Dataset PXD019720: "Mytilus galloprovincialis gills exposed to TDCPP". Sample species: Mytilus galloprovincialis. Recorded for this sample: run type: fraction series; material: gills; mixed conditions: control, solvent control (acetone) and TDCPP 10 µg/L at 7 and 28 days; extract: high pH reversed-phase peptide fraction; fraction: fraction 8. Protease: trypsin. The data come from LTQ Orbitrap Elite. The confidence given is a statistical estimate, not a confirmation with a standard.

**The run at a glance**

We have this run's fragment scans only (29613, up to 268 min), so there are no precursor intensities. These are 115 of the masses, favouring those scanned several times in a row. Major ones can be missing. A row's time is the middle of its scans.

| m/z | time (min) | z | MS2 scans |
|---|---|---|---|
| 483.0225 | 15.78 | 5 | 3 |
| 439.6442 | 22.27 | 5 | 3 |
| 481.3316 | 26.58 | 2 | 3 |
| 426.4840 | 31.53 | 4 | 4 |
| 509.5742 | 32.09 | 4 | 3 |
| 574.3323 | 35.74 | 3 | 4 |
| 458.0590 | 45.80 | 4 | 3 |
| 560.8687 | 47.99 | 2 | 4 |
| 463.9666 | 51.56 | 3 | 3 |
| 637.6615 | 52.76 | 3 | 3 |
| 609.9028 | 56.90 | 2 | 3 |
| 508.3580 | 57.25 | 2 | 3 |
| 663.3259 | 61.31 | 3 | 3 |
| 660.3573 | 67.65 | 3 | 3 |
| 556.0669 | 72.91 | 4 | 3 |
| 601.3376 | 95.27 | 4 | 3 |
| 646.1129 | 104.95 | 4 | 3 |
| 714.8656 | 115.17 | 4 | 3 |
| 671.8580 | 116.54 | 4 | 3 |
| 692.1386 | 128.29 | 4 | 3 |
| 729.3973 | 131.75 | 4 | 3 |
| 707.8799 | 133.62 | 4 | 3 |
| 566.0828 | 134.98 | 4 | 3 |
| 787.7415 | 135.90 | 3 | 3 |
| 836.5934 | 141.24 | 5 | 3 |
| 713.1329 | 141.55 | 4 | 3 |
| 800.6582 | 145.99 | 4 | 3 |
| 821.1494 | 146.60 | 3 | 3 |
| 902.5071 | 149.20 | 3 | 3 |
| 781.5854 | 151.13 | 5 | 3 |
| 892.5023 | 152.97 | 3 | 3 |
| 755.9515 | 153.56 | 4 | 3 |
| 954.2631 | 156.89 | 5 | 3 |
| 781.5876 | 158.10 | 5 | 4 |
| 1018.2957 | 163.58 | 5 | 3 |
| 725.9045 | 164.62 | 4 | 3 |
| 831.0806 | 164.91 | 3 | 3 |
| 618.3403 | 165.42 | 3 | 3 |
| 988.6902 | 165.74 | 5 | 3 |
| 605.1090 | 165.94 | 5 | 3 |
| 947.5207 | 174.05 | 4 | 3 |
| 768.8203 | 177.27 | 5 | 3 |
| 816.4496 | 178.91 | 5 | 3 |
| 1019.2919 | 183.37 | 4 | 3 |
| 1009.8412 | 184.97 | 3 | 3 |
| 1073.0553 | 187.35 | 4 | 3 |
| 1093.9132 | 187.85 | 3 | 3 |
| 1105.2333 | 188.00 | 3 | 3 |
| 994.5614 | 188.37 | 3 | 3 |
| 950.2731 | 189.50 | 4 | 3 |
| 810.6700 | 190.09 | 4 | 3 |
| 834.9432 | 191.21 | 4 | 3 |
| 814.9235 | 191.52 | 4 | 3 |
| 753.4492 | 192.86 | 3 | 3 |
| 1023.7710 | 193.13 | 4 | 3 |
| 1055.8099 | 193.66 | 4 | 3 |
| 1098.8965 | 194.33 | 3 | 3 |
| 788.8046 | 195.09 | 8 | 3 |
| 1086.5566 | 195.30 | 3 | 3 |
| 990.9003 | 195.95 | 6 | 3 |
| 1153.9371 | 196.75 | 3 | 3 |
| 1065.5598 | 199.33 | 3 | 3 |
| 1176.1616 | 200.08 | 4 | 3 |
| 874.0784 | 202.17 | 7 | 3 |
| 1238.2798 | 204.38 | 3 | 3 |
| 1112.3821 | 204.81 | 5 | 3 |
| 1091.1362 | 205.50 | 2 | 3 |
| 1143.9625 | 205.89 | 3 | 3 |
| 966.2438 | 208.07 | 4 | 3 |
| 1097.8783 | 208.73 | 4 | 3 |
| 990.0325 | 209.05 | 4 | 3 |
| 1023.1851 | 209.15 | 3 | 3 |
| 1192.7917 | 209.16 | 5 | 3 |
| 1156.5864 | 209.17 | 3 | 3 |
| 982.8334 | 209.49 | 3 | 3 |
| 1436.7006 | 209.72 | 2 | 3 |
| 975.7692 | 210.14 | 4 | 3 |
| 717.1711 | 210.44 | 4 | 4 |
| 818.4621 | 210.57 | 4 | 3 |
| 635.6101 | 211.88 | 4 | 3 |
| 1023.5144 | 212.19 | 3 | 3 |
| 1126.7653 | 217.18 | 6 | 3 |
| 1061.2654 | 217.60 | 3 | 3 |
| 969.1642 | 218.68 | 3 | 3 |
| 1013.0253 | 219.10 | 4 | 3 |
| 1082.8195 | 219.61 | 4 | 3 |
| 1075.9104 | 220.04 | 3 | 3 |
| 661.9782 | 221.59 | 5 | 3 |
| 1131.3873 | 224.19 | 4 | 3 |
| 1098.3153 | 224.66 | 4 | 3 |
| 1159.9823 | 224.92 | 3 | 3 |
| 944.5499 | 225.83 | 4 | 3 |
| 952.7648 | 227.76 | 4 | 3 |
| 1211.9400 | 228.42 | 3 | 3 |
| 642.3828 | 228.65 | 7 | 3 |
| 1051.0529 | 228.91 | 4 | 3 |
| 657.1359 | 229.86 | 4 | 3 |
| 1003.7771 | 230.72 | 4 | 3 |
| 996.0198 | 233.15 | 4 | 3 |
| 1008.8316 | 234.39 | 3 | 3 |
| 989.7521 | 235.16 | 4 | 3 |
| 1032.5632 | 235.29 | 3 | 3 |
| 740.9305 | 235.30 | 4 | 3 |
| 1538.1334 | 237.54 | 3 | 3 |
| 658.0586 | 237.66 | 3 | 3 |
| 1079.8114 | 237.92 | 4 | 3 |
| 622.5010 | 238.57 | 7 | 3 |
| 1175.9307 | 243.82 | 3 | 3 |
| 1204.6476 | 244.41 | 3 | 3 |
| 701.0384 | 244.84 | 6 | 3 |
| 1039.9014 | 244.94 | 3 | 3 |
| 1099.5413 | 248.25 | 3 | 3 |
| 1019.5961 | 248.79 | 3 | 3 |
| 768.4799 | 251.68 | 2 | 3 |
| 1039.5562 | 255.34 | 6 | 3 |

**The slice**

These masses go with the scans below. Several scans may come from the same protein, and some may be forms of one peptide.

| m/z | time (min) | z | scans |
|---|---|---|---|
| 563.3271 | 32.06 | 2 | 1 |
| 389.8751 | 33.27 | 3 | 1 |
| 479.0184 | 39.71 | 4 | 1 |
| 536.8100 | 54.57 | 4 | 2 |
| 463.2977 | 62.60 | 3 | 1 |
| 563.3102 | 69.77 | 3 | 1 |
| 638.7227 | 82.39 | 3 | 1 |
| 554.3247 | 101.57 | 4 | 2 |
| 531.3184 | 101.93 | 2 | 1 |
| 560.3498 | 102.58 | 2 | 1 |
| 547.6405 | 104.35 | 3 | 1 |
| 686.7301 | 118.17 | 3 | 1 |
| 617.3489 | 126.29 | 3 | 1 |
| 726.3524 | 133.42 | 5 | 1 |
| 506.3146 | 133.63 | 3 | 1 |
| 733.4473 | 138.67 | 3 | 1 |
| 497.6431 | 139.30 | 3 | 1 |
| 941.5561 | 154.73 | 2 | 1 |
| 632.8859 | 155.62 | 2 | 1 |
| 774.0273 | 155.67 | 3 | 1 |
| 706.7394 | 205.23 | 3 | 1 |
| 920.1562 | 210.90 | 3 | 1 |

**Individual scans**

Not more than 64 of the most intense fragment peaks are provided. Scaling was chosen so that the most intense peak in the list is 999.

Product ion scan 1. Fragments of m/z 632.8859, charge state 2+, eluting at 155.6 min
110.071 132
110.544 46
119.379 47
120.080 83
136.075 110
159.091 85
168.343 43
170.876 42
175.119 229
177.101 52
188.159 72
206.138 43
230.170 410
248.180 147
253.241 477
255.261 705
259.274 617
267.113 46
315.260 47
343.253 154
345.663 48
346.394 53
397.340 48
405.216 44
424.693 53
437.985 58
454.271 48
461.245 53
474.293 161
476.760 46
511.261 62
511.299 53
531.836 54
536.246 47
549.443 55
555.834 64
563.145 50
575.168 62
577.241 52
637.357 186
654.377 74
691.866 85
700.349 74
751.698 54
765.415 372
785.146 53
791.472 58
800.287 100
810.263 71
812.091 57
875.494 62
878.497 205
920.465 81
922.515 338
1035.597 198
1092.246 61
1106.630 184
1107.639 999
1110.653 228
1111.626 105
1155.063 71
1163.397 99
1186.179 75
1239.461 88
Candidates:
* (tmt)-LMYQLIVR (firm)
From: Ig-like domain-containing protein (MGAL_10B033391, A0A8B6F4R8)
Peak labels: 175.119: y(1)+, 791.472: y(6)+, 922.515: y(7)+, 343.253: b(1)+, 474.293: b(2)+, 637.357: b(3)+, 765.415: b(4)+, 878.497: b(5)+, 315.260: a(1)+, 136.075: Imm-Y, 230.170: cleaved tag

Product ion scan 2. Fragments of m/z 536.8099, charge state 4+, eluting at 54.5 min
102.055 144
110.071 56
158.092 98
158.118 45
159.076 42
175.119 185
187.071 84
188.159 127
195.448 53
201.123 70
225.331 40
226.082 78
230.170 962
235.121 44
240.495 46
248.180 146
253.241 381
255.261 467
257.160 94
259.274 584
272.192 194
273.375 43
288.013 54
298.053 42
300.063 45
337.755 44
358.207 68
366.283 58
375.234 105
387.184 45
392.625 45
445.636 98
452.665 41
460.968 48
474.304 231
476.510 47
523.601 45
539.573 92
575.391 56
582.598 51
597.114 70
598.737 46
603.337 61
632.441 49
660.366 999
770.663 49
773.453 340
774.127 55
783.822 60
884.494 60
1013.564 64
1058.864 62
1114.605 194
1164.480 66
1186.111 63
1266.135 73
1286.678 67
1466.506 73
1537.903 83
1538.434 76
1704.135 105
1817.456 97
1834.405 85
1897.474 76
Candidates:
* (tmt)-ARK(tmt)NAENELGEVTVR (firm)
From: Paramyosin (O96064)
Peak labels: 175.119: y(1)+, 375.234: y(3)+, 474.304: y(4)+, 603.337: y(5)+, 660.366: y(6)+, 773.453: y(7)+, 272.192: b(3)+++, 158.092: y(1)-NH3+, 257.160: y(2)-NH3+, 358.207: y(3)-NH3+, 884.494: y(8)-H2O+, 387.184: int GEVT, 102.055: Imm-E, 230.170: cleaved tag

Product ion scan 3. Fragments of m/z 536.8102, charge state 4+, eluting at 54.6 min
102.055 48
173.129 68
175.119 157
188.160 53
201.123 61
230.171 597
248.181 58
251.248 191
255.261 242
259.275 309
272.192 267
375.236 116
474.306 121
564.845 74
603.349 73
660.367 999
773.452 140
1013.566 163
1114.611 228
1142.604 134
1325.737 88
The same precursor as scan 2 and at about the same time. The peaks in common include scan 2's b(3)+++, y(1)+, y(3)+, y(4)+, y(5)+, y(6)+ and y(7)+.
Candidates:
* (tmt)-ARK(tmt)NAENELGEVTVR (firm)
From: Paramyosin (O96064)
Peak labels: 175.119: y(1)+, 375.236: y(3)+, 474.306: y(4)+, 603.349: y(5)+, 660.367: y(6)+, 773.452: y(7)+, 272.192: b(3)+++, 564.845: b(6)++, 173.129: int VT-CO, 201.123: int VT, 102.055: Imm-E, 230.171: cleaved tag

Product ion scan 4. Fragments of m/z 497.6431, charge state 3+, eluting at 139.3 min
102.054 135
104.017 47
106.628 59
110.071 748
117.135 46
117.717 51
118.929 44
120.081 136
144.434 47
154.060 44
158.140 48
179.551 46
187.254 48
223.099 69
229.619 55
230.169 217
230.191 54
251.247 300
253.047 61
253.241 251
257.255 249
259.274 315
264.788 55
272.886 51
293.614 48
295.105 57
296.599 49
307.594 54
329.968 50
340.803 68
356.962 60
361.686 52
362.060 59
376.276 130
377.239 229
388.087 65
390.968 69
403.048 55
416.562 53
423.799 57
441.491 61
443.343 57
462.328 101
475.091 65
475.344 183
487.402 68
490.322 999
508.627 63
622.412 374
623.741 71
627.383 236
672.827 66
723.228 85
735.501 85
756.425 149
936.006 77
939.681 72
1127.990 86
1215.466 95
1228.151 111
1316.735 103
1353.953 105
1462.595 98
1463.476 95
Candidates:
* (tmt)-FLHEIFVK(tmt) (firm)
From: Steroid 21-hydroxylase (MGAL_10B042618, A0A8B6EI42)
Peak labels: 376.276: y(1)+, 475.344: y(2)+, 622.412: y(3)+, 735.501: y(4)+, 377.239: b(1)+, 490.322: b(2)+, 627.383: b(3)+, 756.425: b(4)+, 462.328: a(2)+, 102.054: Imm-E, 110.071: Imm-H, 120.081: Imm-F, 230.169: cleaved tag

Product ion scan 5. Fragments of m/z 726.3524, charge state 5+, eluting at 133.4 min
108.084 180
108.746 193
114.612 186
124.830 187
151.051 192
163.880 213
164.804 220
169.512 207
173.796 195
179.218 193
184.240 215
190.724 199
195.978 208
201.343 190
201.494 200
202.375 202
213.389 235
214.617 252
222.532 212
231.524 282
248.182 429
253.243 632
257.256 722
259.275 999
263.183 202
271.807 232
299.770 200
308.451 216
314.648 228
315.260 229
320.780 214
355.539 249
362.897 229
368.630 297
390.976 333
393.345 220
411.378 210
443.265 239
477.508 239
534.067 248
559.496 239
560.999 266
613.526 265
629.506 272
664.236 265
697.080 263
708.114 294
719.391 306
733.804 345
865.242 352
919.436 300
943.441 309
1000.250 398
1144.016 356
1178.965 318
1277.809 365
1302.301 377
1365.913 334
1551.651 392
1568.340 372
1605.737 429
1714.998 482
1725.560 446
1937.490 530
Candidates: no peptide assigned

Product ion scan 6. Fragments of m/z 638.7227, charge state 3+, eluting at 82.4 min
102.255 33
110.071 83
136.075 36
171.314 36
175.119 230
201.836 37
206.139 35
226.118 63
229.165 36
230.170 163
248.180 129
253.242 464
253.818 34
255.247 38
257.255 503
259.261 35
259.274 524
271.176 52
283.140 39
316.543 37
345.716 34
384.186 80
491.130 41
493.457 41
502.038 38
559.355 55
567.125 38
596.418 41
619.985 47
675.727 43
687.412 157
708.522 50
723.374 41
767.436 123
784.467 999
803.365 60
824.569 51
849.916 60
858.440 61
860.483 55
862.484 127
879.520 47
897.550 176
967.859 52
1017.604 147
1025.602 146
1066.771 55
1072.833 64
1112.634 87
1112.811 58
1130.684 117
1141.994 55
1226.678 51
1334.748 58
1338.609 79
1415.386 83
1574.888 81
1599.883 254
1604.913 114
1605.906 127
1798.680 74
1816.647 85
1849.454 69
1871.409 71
Candidates:
* (tmt)-TK(tmt)NSQIPQGTLIR (firm)
From: EF-hand domain-containing family member C2 (MGAL_10B086786, A0A8B6FB46)
Peak labels: 175.119: y(1)+, 559.355: y(5)+, 687.412: y(6)+, 784.467: y(7)+, 897.550: y(8)+, 1025.602: y(9)+, 1112.634: y(10)+, 1226.678: y(11)+, 1017.604: b(5)+, 1130.684: b(6)+, 271.176: y(2)-NH3+, 767.436: y(7)-NH3+, 283.140: int PQG, 384.186: int PQGT, 230.170: cleaved tag

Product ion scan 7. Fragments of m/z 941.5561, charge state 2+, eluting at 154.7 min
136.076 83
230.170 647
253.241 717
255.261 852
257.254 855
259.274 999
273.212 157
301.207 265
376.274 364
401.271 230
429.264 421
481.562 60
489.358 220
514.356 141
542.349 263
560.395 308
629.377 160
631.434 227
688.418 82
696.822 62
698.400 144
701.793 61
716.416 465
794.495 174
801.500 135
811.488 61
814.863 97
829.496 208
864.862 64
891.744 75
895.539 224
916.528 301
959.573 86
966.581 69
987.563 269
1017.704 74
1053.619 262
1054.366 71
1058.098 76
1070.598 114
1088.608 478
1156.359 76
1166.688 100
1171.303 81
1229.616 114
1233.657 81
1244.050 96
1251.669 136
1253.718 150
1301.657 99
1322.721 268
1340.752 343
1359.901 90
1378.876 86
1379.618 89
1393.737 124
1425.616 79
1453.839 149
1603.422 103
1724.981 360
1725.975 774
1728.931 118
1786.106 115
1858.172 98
Candidates:
* (tmt)-AQLSSLSATYAALK(tmt) (firm)
From: Paramyosin (O96064)
Peak labels: 376.274: y(1)+, 489.358: y(2)+, 560.395: y(3)+, 631.434: y(4)+, 794.495: y(5)+, 895.539: y(6)+, 966.581: y(7)+, 1053.619: y(8)+, 1166.688: y(9)+, 1253.718: y(10)+, 1340.752: y(11)+, 1453.839: y(12)+, 301.207: b(1)+, 429.264: b(2)+, 542.349: b(3)+, 629.377: b(4)+, 716.416: b(5)+, 829.496: b(6)+, 916.528: b(7)+, 987.563: b(8)+, 1088.608: b(9)+, 1251.669: b(10)+, 1322.721: b(11)+, 1393.737: b(12)+, 698.400: b(5)-H2O+, 811.488: b(6)-H2O+, 1070.598: b(9)-H2O+, 1233.657: b(10)-H2O+, 273.212: a(1)+, 401.271: a(2)+, 514.356: a(3)+, 688.418: a(5)+, 801.500: a(6)+, 959.573: a(8)+, 136.076: Imm-Y, 230.170: cleaved tag

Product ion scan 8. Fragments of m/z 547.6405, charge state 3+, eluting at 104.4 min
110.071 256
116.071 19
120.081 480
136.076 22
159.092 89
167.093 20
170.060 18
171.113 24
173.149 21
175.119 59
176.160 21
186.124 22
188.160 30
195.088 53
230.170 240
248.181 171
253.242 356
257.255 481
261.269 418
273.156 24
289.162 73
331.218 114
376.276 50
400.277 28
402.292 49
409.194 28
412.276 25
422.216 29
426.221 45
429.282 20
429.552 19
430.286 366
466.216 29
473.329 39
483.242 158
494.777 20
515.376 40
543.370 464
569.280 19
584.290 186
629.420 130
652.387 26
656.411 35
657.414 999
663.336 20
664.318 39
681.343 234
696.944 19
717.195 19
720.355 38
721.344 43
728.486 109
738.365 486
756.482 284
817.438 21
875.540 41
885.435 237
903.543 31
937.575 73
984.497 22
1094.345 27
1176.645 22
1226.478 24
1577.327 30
Candidates:
* (tmt)-TVLNVFGPTGHGGR (firm)
From: EF-hand domain-containing family member C2 (MGAL_10B086786, A0A8B6FB46)
Peak labels: 175.119: y(1)+, 289.162: y(3)+, 426.221: y(4)+, 483.242: y(5)+, 584.290: y(6)+, 681.343: y(7)+, 738.365: y(8)+, 885.435: y(9)+, 984.497: y(10)+, 331.218: b(1)+, 430.286: b(2)+, 543.370: b(3)+, 657.414: b(4)+, 756.482: b(5)+, 903.543: b(6)+, 409.194: y(4)-NH3+, 466.216: y(5)-NH3+, 663.336: y(7)-H2O+, 664.318: y(7)-NH3+, 720.355: y(8)-H2O+, 721.344: y(8)-NH3+, 412.276: b(2)-H2O+, 402.292: a(2)+, 515.376: a(3)+, 629.420: a(4)+, 728.486: a(5)+, 167.093: int GH-CO, 195.088: int GH, 110.071: Imm-H, 120.081: Imm-F, 230.170: cleaved tag

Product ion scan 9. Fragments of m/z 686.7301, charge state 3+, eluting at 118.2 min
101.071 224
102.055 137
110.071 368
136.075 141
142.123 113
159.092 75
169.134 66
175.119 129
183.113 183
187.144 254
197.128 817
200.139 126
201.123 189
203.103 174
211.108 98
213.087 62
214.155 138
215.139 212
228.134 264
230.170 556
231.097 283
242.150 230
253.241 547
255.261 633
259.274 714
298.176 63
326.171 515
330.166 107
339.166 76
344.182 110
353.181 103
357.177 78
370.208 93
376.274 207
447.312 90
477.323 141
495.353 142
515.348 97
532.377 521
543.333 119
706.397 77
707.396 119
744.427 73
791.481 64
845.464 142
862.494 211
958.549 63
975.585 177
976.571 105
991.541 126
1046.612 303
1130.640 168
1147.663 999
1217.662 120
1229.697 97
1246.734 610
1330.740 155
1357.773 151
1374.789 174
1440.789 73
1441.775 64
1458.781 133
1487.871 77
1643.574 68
Candidates:
* LTEVQLQVTALTNDK(tmt)R (firm)
From: Paramyosin (O96064)
Peak labels: 175.119: y(1)+, 532.377: y(2)+, 862.494: y(5)+, 975.585: y(6)+, 1046.612: y(7)+, 1147.663: y(8)+, 1246.734: y(9)+, 1374.789: y(10)+, 1487.871: y(11)+, 215.139: b(2)+, 344.182: b(3)+, 515.348: y(2)-NH3+, 845.464: y(5)-NH3+, 958.549: y(6)-NH3+, 1130.640: y(8)-NH3+, 1229.697: y(9)-NH3+, 1357.773: y(10)-NH3+, 197.128: b(2)-H2O+, 326.171: b(3)-H2O+, 187.144: a(2)+, 183.113: int VT-H2O, 200.139: int VQ-CO, 201.123: int VT, 203.103: int TE-CO, 213.087: int TE-H2O, 214.155: int QL-CO, 228.134: int VQ, 231.097: int TE, 242.150: int QL, 330.166: int TEV, 339.166: int EVQ-H2O, 357.177: int EVQ, 370.208: int QLQ, 101.071: Imm-Q, 102.055: Imm-E, 230.170: cleaved tag

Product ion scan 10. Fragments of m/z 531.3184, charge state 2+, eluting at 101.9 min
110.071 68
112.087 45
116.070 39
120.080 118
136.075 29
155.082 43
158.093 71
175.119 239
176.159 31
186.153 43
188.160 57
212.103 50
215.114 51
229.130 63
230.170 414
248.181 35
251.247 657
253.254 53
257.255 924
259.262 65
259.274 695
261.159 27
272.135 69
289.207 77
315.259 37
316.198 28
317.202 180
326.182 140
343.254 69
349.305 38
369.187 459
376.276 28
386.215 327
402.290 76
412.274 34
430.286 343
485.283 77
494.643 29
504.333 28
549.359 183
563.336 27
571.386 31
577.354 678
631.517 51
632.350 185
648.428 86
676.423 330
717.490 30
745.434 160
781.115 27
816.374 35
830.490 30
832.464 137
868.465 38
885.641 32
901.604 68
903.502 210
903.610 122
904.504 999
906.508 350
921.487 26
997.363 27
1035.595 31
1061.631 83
Candidates:
* (tmt)-SLFVPGGR (firm)
From: Flotillin (MGAL_10B077256, A0A8B6H503)
Peak labels: 175.119: y(1)+, 386.215: y(4)+, 485.283: y(5)+, 632.350: y(6)+, 745.434: y(7)+, 317.202: b(1)+, 430.286: b(2)+, 577.354: b(3)+, 676.423: b(4)+, 830.490: b(6)+, 158.093: y(1)-NH3+, 215.114: y(2)-NH3+, 272.135: y(3)-NH3+, 369.187: y(4)-NH3+, 412.274: b(2)-H2O+, 289.207: a(1)+, 402.290: a(2)+, 549.359: a(3)+, 648.428: a(4)+, 1061.631: precursor+, 212.103: int PGG, 112.087: Imm-R-NH3, 120.080: Imm-F, 230.170: cleaved tag

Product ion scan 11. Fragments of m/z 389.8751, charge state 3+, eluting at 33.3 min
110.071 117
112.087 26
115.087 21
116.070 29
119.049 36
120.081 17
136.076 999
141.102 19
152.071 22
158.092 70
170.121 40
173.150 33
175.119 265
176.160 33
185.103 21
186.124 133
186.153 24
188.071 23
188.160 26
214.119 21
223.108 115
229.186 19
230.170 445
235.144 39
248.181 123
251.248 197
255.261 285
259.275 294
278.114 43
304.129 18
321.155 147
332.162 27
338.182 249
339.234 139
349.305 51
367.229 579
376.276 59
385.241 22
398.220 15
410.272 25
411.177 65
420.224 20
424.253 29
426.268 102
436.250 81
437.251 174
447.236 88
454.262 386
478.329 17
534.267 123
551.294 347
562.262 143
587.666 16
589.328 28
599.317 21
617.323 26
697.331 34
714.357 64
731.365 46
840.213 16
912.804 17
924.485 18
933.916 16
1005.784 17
Candidates:
* (tmt)-HSYNVYR (firm)
From: Paramyosin (O96064)
Peak labels: 175.119: y(1)+, 338.182: y(2)+, 437.251: y(3)+, 551.294: y(4)+, 714.357: y(5)+, 367.229: b(1)+, 454.262: b(2)+, 617.323: b(3)+, 731.365: b(4)+, 158.092: y(1)-NH3+, 321.155: y(2)-NH3+, 420.224: y(3)-NH3+, 534.267: y(4)-NH3+, 697.331: y(5)-NH3+, 436.250: b(2)-H2O+, 599.317: b(3)-H2O+, 339.234: a(1)+, 426.268: a(2)+, 589.328: a(3)+, 186.124: int NV-CO, 214.119: int NV, 278.114: int YN, 110.071: Imm-H, 112.087: Imm-R-NH3, 136.076: Imm-Y, 230.170: cleaved tag

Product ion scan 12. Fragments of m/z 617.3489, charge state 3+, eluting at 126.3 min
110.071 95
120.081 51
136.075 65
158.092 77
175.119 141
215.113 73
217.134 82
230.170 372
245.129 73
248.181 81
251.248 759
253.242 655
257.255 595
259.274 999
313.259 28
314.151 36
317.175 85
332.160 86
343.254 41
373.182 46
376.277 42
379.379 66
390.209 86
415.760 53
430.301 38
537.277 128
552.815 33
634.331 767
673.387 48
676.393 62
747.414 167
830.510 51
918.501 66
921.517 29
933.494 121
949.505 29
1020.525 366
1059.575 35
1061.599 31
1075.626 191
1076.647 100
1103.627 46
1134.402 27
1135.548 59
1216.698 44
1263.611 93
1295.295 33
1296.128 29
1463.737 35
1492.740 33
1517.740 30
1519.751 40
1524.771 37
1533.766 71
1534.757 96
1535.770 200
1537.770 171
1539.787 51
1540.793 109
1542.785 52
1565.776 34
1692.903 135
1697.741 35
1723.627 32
Candidates:
* (tmt)-K(tmt)QDSWLPFSAGR (firm)
From: Steroid 21-hydroxylase (MGAL_10B042618, A0A8B6EI42)
Peak labels: 175.119: y(1)+, 390.209: y(4)+, 537.277: y(5)+, 634.331: y(6)+, 747.414: y(7)+, 933.494: y(8)+, 1020.525: y(9)+, 1135.548: y(10)+, 1263.611: y(11)+, 830.510: b(3)+, 415.760: b(3)++, 1103.627: b(5)+, 1216.698: b(6)+, 158.092: y(1)-NH3+, 215.113: y(2)-NH3+, 373.182: y(4)-NH3+, 1075.626: a(5)+, 314.151: int PFS-H2O, 332.160: int PFS, 120.081: Imm-F, 230.170: cleaved tag

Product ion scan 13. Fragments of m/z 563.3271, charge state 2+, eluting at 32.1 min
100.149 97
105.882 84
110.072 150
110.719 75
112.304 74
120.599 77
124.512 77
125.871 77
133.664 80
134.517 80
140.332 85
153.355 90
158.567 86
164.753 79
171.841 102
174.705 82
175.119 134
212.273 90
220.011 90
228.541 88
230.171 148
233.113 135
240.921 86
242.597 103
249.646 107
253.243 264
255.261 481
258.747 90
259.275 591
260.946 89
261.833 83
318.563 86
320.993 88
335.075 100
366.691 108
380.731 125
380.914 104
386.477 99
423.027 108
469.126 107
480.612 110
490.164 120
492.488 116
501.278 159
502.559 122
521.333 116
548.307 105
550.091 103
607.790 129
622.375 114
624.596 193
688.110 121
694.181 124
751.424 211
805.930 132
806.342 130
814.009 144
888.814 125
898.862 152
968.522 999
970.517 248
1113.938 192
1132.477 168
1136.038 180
Candidates:
* YK(tmt)TEISR (tentative)
From: Paramyosin (O96064), if the peptide is right
Peak labels: 175.119: y(1)+, 521.333: b(2)+, 622.375: b(3)+, 751.424: b(4)+, 230.171: cleaved tag

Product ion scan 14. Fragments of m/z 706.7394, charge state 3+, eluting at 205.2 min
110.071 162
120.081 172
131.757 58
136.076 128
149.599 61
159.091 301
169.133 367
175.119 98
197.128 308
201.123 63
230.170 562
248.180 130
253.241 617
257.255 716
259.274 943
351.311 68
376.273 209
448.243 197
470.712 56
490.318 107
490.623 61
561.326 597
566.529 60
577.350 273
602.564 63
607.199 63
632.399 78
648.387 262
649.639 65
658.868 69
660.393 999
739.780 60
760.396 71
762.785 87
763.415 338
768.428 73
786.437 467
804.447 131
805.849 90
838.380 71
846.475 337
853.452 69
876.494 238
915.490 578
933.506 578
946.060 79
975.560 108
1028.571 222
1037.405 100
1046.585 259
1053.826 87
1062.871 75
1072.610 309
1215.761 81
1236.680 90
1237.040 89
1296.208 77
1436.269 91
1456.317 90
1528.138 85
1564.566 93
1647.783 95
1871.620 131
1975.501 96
Candidates:
* (tmt)-SMLVWSLPVIDASNK(tmt) (firm)
From: Coatomer subunit delta (MGAL_10B042941, A0A8B6E248)
Peak labels: 376.273: y(1)+, 490.318: y(2)+, 577.350: y(3)+, 648.387: y(4)+, 763.415: y(5)+, 876.494: y(6)+, 975.560: y(7)+, 1072.610: y(8)+, 448.243: b(2)+, 561.326: b(3)+, 660.393: b(4)+, 846.475: b(5)+, 933.506: b(6)+, 1046.585: b(7)+, 915.490: b(6)-H2O+, 1028.571: b(7)-H2O+, 632.399: a(4)+, 169.133: int PV-CO, 197.128: int PV, 201.123: int SL, 159.091: Imm-W, 230.170: cleaved tag

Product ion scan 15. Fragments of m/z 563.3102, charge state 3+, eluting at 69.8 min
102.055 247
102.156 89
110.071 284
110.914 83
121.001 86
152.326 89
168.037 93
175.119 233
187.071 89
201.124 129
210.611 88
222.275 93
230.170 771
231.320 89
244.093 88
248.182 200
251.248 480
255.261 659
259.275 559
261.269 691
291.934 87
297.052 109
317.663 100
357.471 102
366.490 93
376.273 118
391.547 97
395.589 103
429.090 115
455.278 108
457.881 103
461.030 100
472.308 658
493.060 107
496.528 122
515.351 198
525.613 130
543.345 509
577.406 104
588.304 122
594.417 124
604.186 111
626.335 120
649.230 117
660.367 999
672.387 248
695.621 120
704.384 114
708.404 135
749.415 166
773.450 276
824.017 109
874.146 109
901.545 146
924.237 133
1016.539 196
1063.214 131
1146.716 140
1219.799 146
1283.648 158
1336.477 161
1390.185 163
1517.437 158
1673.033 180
Relative to scan 2, the neutral mass is about 456.30 Da lighter. Shared peaks include scan 2's y(1)+, y(6)+ and y(7)+.
Candidates:
* K(tmt)NAENELGEVTVR (good)
From: Paramyosin (O96064)
Peak labels: 175.119: y(1)+, 660.367: y(6)+, 773.450: y(7)+, 1016.539: y(9)+, 472.308: b(2)+, 543.345: b(3)+, 672.387: b(4)+, 455.278: b(2)-NH3+, 515.351: a(3)+, 102.055: Imm-E, 230.170: cleaved tag

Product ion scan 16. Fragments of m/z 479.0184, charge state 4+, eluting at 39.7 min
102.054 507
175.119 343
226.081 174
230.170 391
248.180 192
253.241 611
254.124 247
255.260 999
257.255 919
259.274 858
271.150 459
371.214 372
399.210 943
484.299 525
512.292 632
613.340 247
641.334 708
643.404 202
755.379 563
Candidates:
* NRQLENENAALQK(tmt)R (good)
From: Paramyosin (O96064)
Peak labels: 175.119: y(1)+, 271.150: b(2)+, 399.210: b(3)+, 512.292: b(4)+, 641.334: b(5)+, 755.379: b(6)+, 643.404: y(3)-NH3+, 254.124: b(2)-NH3+, 371.214: a(3)+, 484.299: a(4)+, 613.340: a(5)+, 102.054: Imm-E, 230.170: cleaved tag

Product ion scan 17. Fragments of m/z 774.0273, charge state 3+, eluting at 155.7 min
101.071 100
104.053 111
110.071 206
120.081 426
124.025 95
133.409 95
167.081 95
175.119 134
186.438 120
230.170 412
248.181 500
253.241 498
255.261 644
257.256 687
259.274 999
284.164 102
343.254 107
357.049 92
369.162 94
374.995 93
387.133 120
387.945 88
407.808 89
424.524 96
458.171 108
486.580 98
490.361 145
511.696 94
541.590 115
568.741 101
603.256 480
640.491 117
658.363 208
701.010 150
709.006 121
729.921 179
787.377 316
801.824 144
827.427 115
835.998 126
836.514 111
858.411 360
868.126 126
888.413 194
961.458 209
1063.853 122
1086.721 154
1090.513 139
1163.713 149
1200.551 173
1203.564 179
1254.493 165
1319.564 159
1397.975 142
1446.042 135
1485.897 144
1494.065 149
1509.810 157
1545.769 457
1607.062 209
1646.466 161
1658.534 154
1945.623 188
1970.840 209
Candidates:
* RMEADIAAMQSDLDDALNGQR (good)
From: Paramyosin (O96064)
Peak labels: 175.119: y(1)+, 658.363: y(6)+, 888.413: y(8)+, 1203.564: y(11)+, 603.256: b(5)+, 787.377: b(7)+, 858.411: b(8)+, 1319.564: b(12)+, 101.071: Imm-Q, 104.053: Imm-M

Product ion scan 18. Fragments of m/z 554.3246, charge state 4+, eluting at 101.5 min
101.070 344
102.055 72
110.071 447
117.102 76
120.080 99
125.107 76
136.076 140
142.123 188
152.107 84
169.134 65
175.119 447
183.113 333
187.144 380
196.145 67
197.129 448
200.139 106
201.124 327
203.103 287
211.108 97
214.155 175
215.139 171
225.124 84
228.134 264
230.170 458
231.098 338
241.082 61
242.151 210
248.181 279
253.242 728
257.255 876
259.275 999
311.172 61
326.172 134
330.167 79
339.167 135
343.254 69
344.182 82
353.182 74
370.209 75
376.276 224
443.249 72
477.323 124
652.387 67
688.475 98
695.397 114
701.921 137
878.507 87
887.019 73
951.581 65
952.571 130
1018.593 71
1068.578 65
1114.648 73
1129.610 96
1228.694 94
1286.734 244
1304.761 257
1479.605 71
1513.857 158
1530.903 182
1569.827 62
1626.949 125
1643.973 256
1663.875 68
Against scan 9, the neutral mass is about 156.10 Da heavier. Recurring here: scan 9's b(2)+, b(3)+ and y(1)+. Shifted by that mass: that scan's y(2)+ to 688.475 (y(3)+ here), y(5)+ to 1018.593 (y(6)+ here), y(10)+ to 1530.903 (y(11)+ here), y(11)+ to 1643.973 (y(12)+ here).
Candidates:
* LTEVQLQVTALTNDK(tmt)RR (firm)
From: Paramyosin (O96064)
Peak labels: 175.119: y(1)+, 688.475: y(3)+, 1018.593: y(6)+, 652.387: y(9)++, 701.921: y(10)++, 1530.903: y(11)+, 1643.973: y(12)+, 215.139: b(2)+, 344.182: b(3)+, 443.249: b(4)+, 1114.648: y(7)-NH3+, 1286.734: y(9)-NH3+, 1513.857: y(11)-NH3+, 1626.949: y(12)-NH3+, 197.129: b(2)-H2O+, 326.172: b(3)-H2O+, 187.144: a(2)+, 330.167: int TEV, 370.209: int QLQ, 101.070: Imm-Q, 102.055: Imm-E, 230.170: cleaved tag

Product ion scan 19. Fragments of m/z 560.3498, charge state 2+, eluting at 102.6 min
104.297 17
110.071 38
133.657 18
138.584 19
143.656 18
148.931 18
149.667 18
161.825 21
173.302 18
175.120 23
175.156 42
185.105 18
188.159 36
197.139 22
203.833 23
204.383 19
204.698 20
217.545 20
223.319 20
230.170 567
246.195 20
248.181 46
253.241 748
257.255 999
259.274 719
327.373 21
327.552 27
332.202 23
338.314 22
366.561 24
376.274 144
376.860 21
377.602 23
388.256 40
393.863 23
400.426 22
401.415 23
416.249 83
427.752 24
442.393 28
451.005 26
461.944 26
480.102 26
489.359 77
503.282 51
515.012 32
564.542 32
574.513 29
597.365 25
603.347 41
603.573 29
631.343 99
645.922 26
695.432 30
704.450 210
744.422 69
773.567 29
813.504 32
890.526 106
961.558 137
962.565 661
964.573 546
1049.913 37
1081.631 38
Candidates: no reliable match

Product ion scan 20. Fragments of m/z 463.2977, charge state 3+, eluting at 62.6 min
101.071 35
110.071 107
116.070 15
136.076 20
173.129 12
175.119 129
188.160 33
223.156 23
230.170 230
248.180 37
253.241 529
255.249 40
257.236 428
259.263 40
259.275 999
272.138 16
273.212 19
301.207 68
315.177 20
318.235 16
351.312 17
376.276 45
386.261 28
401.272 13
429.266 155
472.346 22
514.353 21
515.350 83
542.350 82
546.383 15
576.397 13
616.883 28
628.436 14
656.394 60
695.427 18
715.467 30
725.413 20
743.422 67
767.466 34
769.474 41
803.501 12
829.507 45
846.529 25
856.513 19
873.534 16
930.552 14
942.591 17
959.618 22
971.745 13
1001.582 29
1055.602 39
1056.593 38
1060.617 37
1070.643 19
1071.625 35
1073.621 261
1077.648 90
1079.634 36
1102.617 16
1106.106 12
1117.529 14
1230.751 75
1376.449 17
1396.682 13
Candidates:
* (tmt)-AQINSLRK(tmt) (firm)
From: Uncharacterized protein (MGAL_10B022681, A0A8B6BPQ5)
Peak labels: 376.276: y(1)+, 846.529: y(5)+, 959.618: y(6)+, 301.207: b(1)+, 429.266: b(2)+, 542.350: b(3)+, 656.394: b(4)+, 743.422: b(5)+, 856.513: b(6)+, 515.350: y(2)-NH3+, 628.436: y(3)-NH3+, 715.467: y(4)-NH3+, 829.507: y(5)-NH3+, 942.591: y(6)-NH3+, 1070.643: y(7)-NH3+, 725.413: b(5)-H2O+, 273.212: a(1)+, 401.272: a(2)+, 514.353: a(3)+, 101.071: Imm-Q, 230.170: cleaved tag

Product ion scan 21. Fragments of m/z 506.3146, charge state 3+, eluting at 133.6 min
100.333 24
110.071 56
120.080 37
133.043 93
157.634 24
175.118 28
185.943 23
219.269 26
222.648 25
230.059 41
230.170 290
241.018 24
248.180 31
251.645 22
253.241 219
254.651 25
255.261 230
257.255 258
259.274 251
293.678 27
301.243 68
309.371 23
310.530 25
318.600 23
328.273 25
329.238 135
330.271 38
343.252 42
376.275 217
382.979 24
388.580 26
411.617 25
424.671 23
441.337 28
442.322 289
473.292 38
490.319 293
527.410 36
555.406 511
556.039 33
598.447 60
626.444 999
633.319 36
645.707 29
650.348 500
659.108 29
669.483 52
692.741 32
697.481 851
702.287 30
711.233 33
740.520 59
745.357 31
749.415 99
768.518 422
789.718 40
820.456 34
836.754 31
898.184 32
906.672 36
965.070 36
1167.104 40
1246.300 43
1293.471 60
Candidates:
* (tmt)-VLLAAAVC(cam)NK(tmt) (firm)
From: Coatomer subunit delta (MGAL_10B042941, A0A8B6E248)
Peak labels: 376.275: y(1)+, 490.319: y(2)+, 650.348: y(3)+, 749.415: y(4)+, 820.456: y(5)+, 329.238: b(1)+, 442.322: b(2)+, 555.406: b(3)+, 626.444: b(4)+, 697.481: b(5)+, 768.518: b(6)+, 473.292: y(2)-NH3+, 633.319: y(3)-NH3+, 301.243: a(1)+, 527.410: a(3)+, 598.447: a(4)+, 669.483: a(5)+, 740.520: a(6)+, 133.043: Imm-C(cam), 230.170: cleaved tag

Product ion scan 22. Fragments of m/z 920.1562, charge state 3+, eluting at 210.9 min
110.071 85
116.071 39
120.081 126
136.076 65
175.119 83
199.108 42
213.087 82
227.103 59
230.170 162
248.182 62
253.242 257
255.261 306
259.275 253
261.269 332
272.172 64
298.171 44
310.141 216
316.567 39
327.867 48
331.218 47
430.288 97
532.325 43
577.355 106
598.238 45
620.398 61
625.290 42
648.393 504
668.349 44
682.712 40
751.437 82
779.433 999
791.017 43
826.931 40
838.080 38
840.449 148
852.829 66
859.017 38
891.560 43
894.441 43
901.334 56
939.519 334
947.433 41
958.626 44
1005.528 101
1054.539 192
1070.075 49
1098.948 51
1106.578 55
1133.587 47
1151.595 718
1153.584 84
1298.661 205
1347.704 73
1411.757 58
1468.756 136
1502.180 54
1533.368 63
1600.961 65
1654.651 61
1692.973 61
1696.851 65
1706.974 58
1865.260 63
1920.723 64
Candidates:
* (tmt)-TVFAMPETAIGLFPDVGGGHFLPR (firm)
From: 3-hydroxyisobutyryl-CoA hydrolase, mitochondrial (MGAL_10B003007, A0A8B6DLS0)
Peak labels: 175.119: y(1)+, 272.172: y(2)+, 532.325: y(4)+, 840.449: y(8)+, 939.519: y(9)+, 1054.539: y(10)+, 1151.595: y(11)+, 1298.661: y(12)+, 1411.757: y(13)+, 331.218: b(1)+, 430.288: b(2)+, 577.355: b(3)+, 648.393: b(4)+, 779.433: b(5)+, 1005.528: b(7)+, 1106.578: b(8)+, 1133.587: y(11)-H2O+, 620.398: a(4)+, 751.437: a(5)+, 199.108: int PE-CO, 213.087: int PD, 227.103: int PE, 110.071: Imm-H, 120.081: Imm-F, 230.170: cleaved tag

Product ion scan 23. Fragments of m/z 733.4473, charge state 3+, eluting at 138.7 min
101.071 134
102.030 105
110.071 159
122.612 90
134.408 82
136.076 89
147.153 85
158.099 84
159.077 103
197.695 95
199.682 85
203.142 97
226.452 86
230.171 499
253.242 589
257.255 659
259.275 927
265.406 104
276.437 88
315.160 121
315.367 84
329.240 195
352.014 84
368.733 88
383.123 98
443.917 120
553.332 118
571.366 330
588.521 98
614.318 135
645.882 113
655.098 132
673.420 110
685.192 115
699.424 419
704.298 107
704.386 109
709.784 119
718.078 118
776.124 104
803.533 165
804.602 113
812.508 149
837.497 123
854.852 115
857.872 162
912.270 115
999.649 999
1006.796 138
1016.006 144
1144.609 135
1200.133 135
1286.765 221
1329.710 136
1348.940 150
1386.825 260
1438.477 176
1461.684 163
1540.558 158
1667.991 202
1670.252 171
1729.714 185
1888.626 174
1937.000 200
Candidates:
* (tmt)-VLEQLTGQTPVLSK(tmt)AR (good)
From: Large subunit ribosomal protein L11e (MGAL_10B041348, A0A8B6DFD0)
Peak labels: 803.533: y(5)+, 999.649: y(7)+, 1386.825: y(11)+, 329.240: b(1)+, 571.366: b(3)+, 699.424: b(4)+, 812.508: b(5)+, 673.420: y(4)-NH3+, 101.071: Imm-Q, 230.171: cleaved tag

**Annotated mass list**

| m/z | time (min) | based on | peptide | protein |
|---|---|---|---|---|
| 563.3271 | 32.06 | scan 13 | YK(tmt)TEISR (only a guess) | Paramyosin (O96064), if the peptide is right |
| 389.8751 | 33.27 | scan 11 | (tmt)-HSYNVYR | Paramyosin (O96064) |
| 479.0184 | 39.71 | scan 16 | NRQLENENAALQK(tmt)R | Paramyosin (O96064) |
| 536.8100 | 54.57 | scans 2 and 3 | (tmt)-ARK(tmt)NAENELGEVTVR | Paramyosin (O96064) |
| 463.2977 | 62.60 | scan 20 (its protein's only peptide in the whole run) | (tmt)-AQINSLRK(tmt) | Uncharacterized protein (A0A8B6BPQ5) (rests on one peptide) |
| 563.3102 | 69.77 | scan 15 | K(tmt)NAENELGEVTVR | Paramyosin (O96064) |
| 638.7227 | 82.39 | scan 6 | (tmt)-TK(tmt)NSQIPQGTLIR | EF-hand domain-containing family member C2 (A0A8B6FB46) |
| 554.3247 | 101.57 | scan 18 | LTEVQLQVTALTNDK(tmt)RR | Paramyosin (O96064) |
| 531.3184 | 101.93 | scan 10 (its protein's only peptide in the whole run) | (tmt)-SLFVPGGR | Flotillin (A0A8B6H503) (rests on one peptide) |
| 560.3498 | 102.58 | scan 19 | not assigned | - |
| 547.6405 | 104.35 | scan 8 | (tmt)-TVLNVFGPTGHGGR | EF-hand domain-containing family member C2 (A0A8B6FB46) |
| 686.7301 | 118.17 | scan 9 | LTEVQLQVTALTNDK(tmt)R | Paramyosin (O96064) |
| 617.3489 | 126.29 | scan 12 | (tmt)-K(tmt)QDSWLPFSAGR | Steroid 21-hydroxylase (A0A8B6EI42) |
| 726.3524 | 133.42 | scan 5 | not assigned | - |
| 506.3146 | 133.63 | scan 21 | (tmt)-VLLAAAVC(cam)NK(tmt) | Coatomer subunit delta (A0A8B6E248) |
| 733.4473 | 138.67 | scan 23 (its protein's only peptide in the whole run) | (tmt)-VLEQLTGQTPVLSK(tmt)AR | Large subunit ribosomal protein L11e (A0A8B6DFD0) (rests on one peptide) |
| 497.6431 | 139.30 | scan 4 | (tmt)-FLHEIFVK(tmt) | Steroid 21-hydroxylase (A0A8B6EI42) |
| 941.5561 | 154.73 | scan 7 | (tmt)-AQLSSLSATYAALK(tmt) | Paramyosin (O96064) |
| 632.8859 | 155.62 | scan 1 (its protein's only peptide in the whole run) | (tmt)-LMYQLIVR | Ig-like domain-containing protein (A0A8B6F4R8) (rests on one peptide) |
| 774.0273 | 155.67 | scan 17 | RMEADIAAMQSDLDDALNGQR | Paramyosin (O96064) |
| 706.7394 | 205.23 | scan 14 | (tmt)-SMLVWSLPVIDASNK(tmt) | Coatomer subunit delta (A0A8B6E248) |
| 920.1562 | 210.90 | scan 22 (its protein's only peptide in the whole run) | (tmt)-TVFAMPETAIGLFPDVGGGHFLPR | 3-hydroxyisobutyryl-CoA hydrolase, mitochondrial (A0A8B6DLS0) (rests on one peptide) |

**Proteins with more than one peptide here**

- Scans 2, 3, 7, 9, 11, 15, 16, 17 and 18: 8 peptides of Paramyosin (O96064). These scans cover residues 20-26, 284-297, 371-384 and 624-675 of its 864 residues. Scan 13 may belong here too.
- Scans 4 and 12: 2 peptides of Steroid 21-hydroxylase (MGAL_10B042618, A0A8B6EI42). These scans cover residues 55-62 and 431-442 of its 502 residues.
- Scans 6 and 8: 2 peptides of EF-hand domain-containing family member C2 (MGAL_10B086786, A0A8B6FB46). These scans cover residues 132-144 and 313-326 of its 757 residues.
- Scans 14 and 21: 2 peptides of Coatomer subunit delta (MGAL_10B042941, A0A8B6E248). These scans cover residues 14-23 and 456-470 of its 531 residues.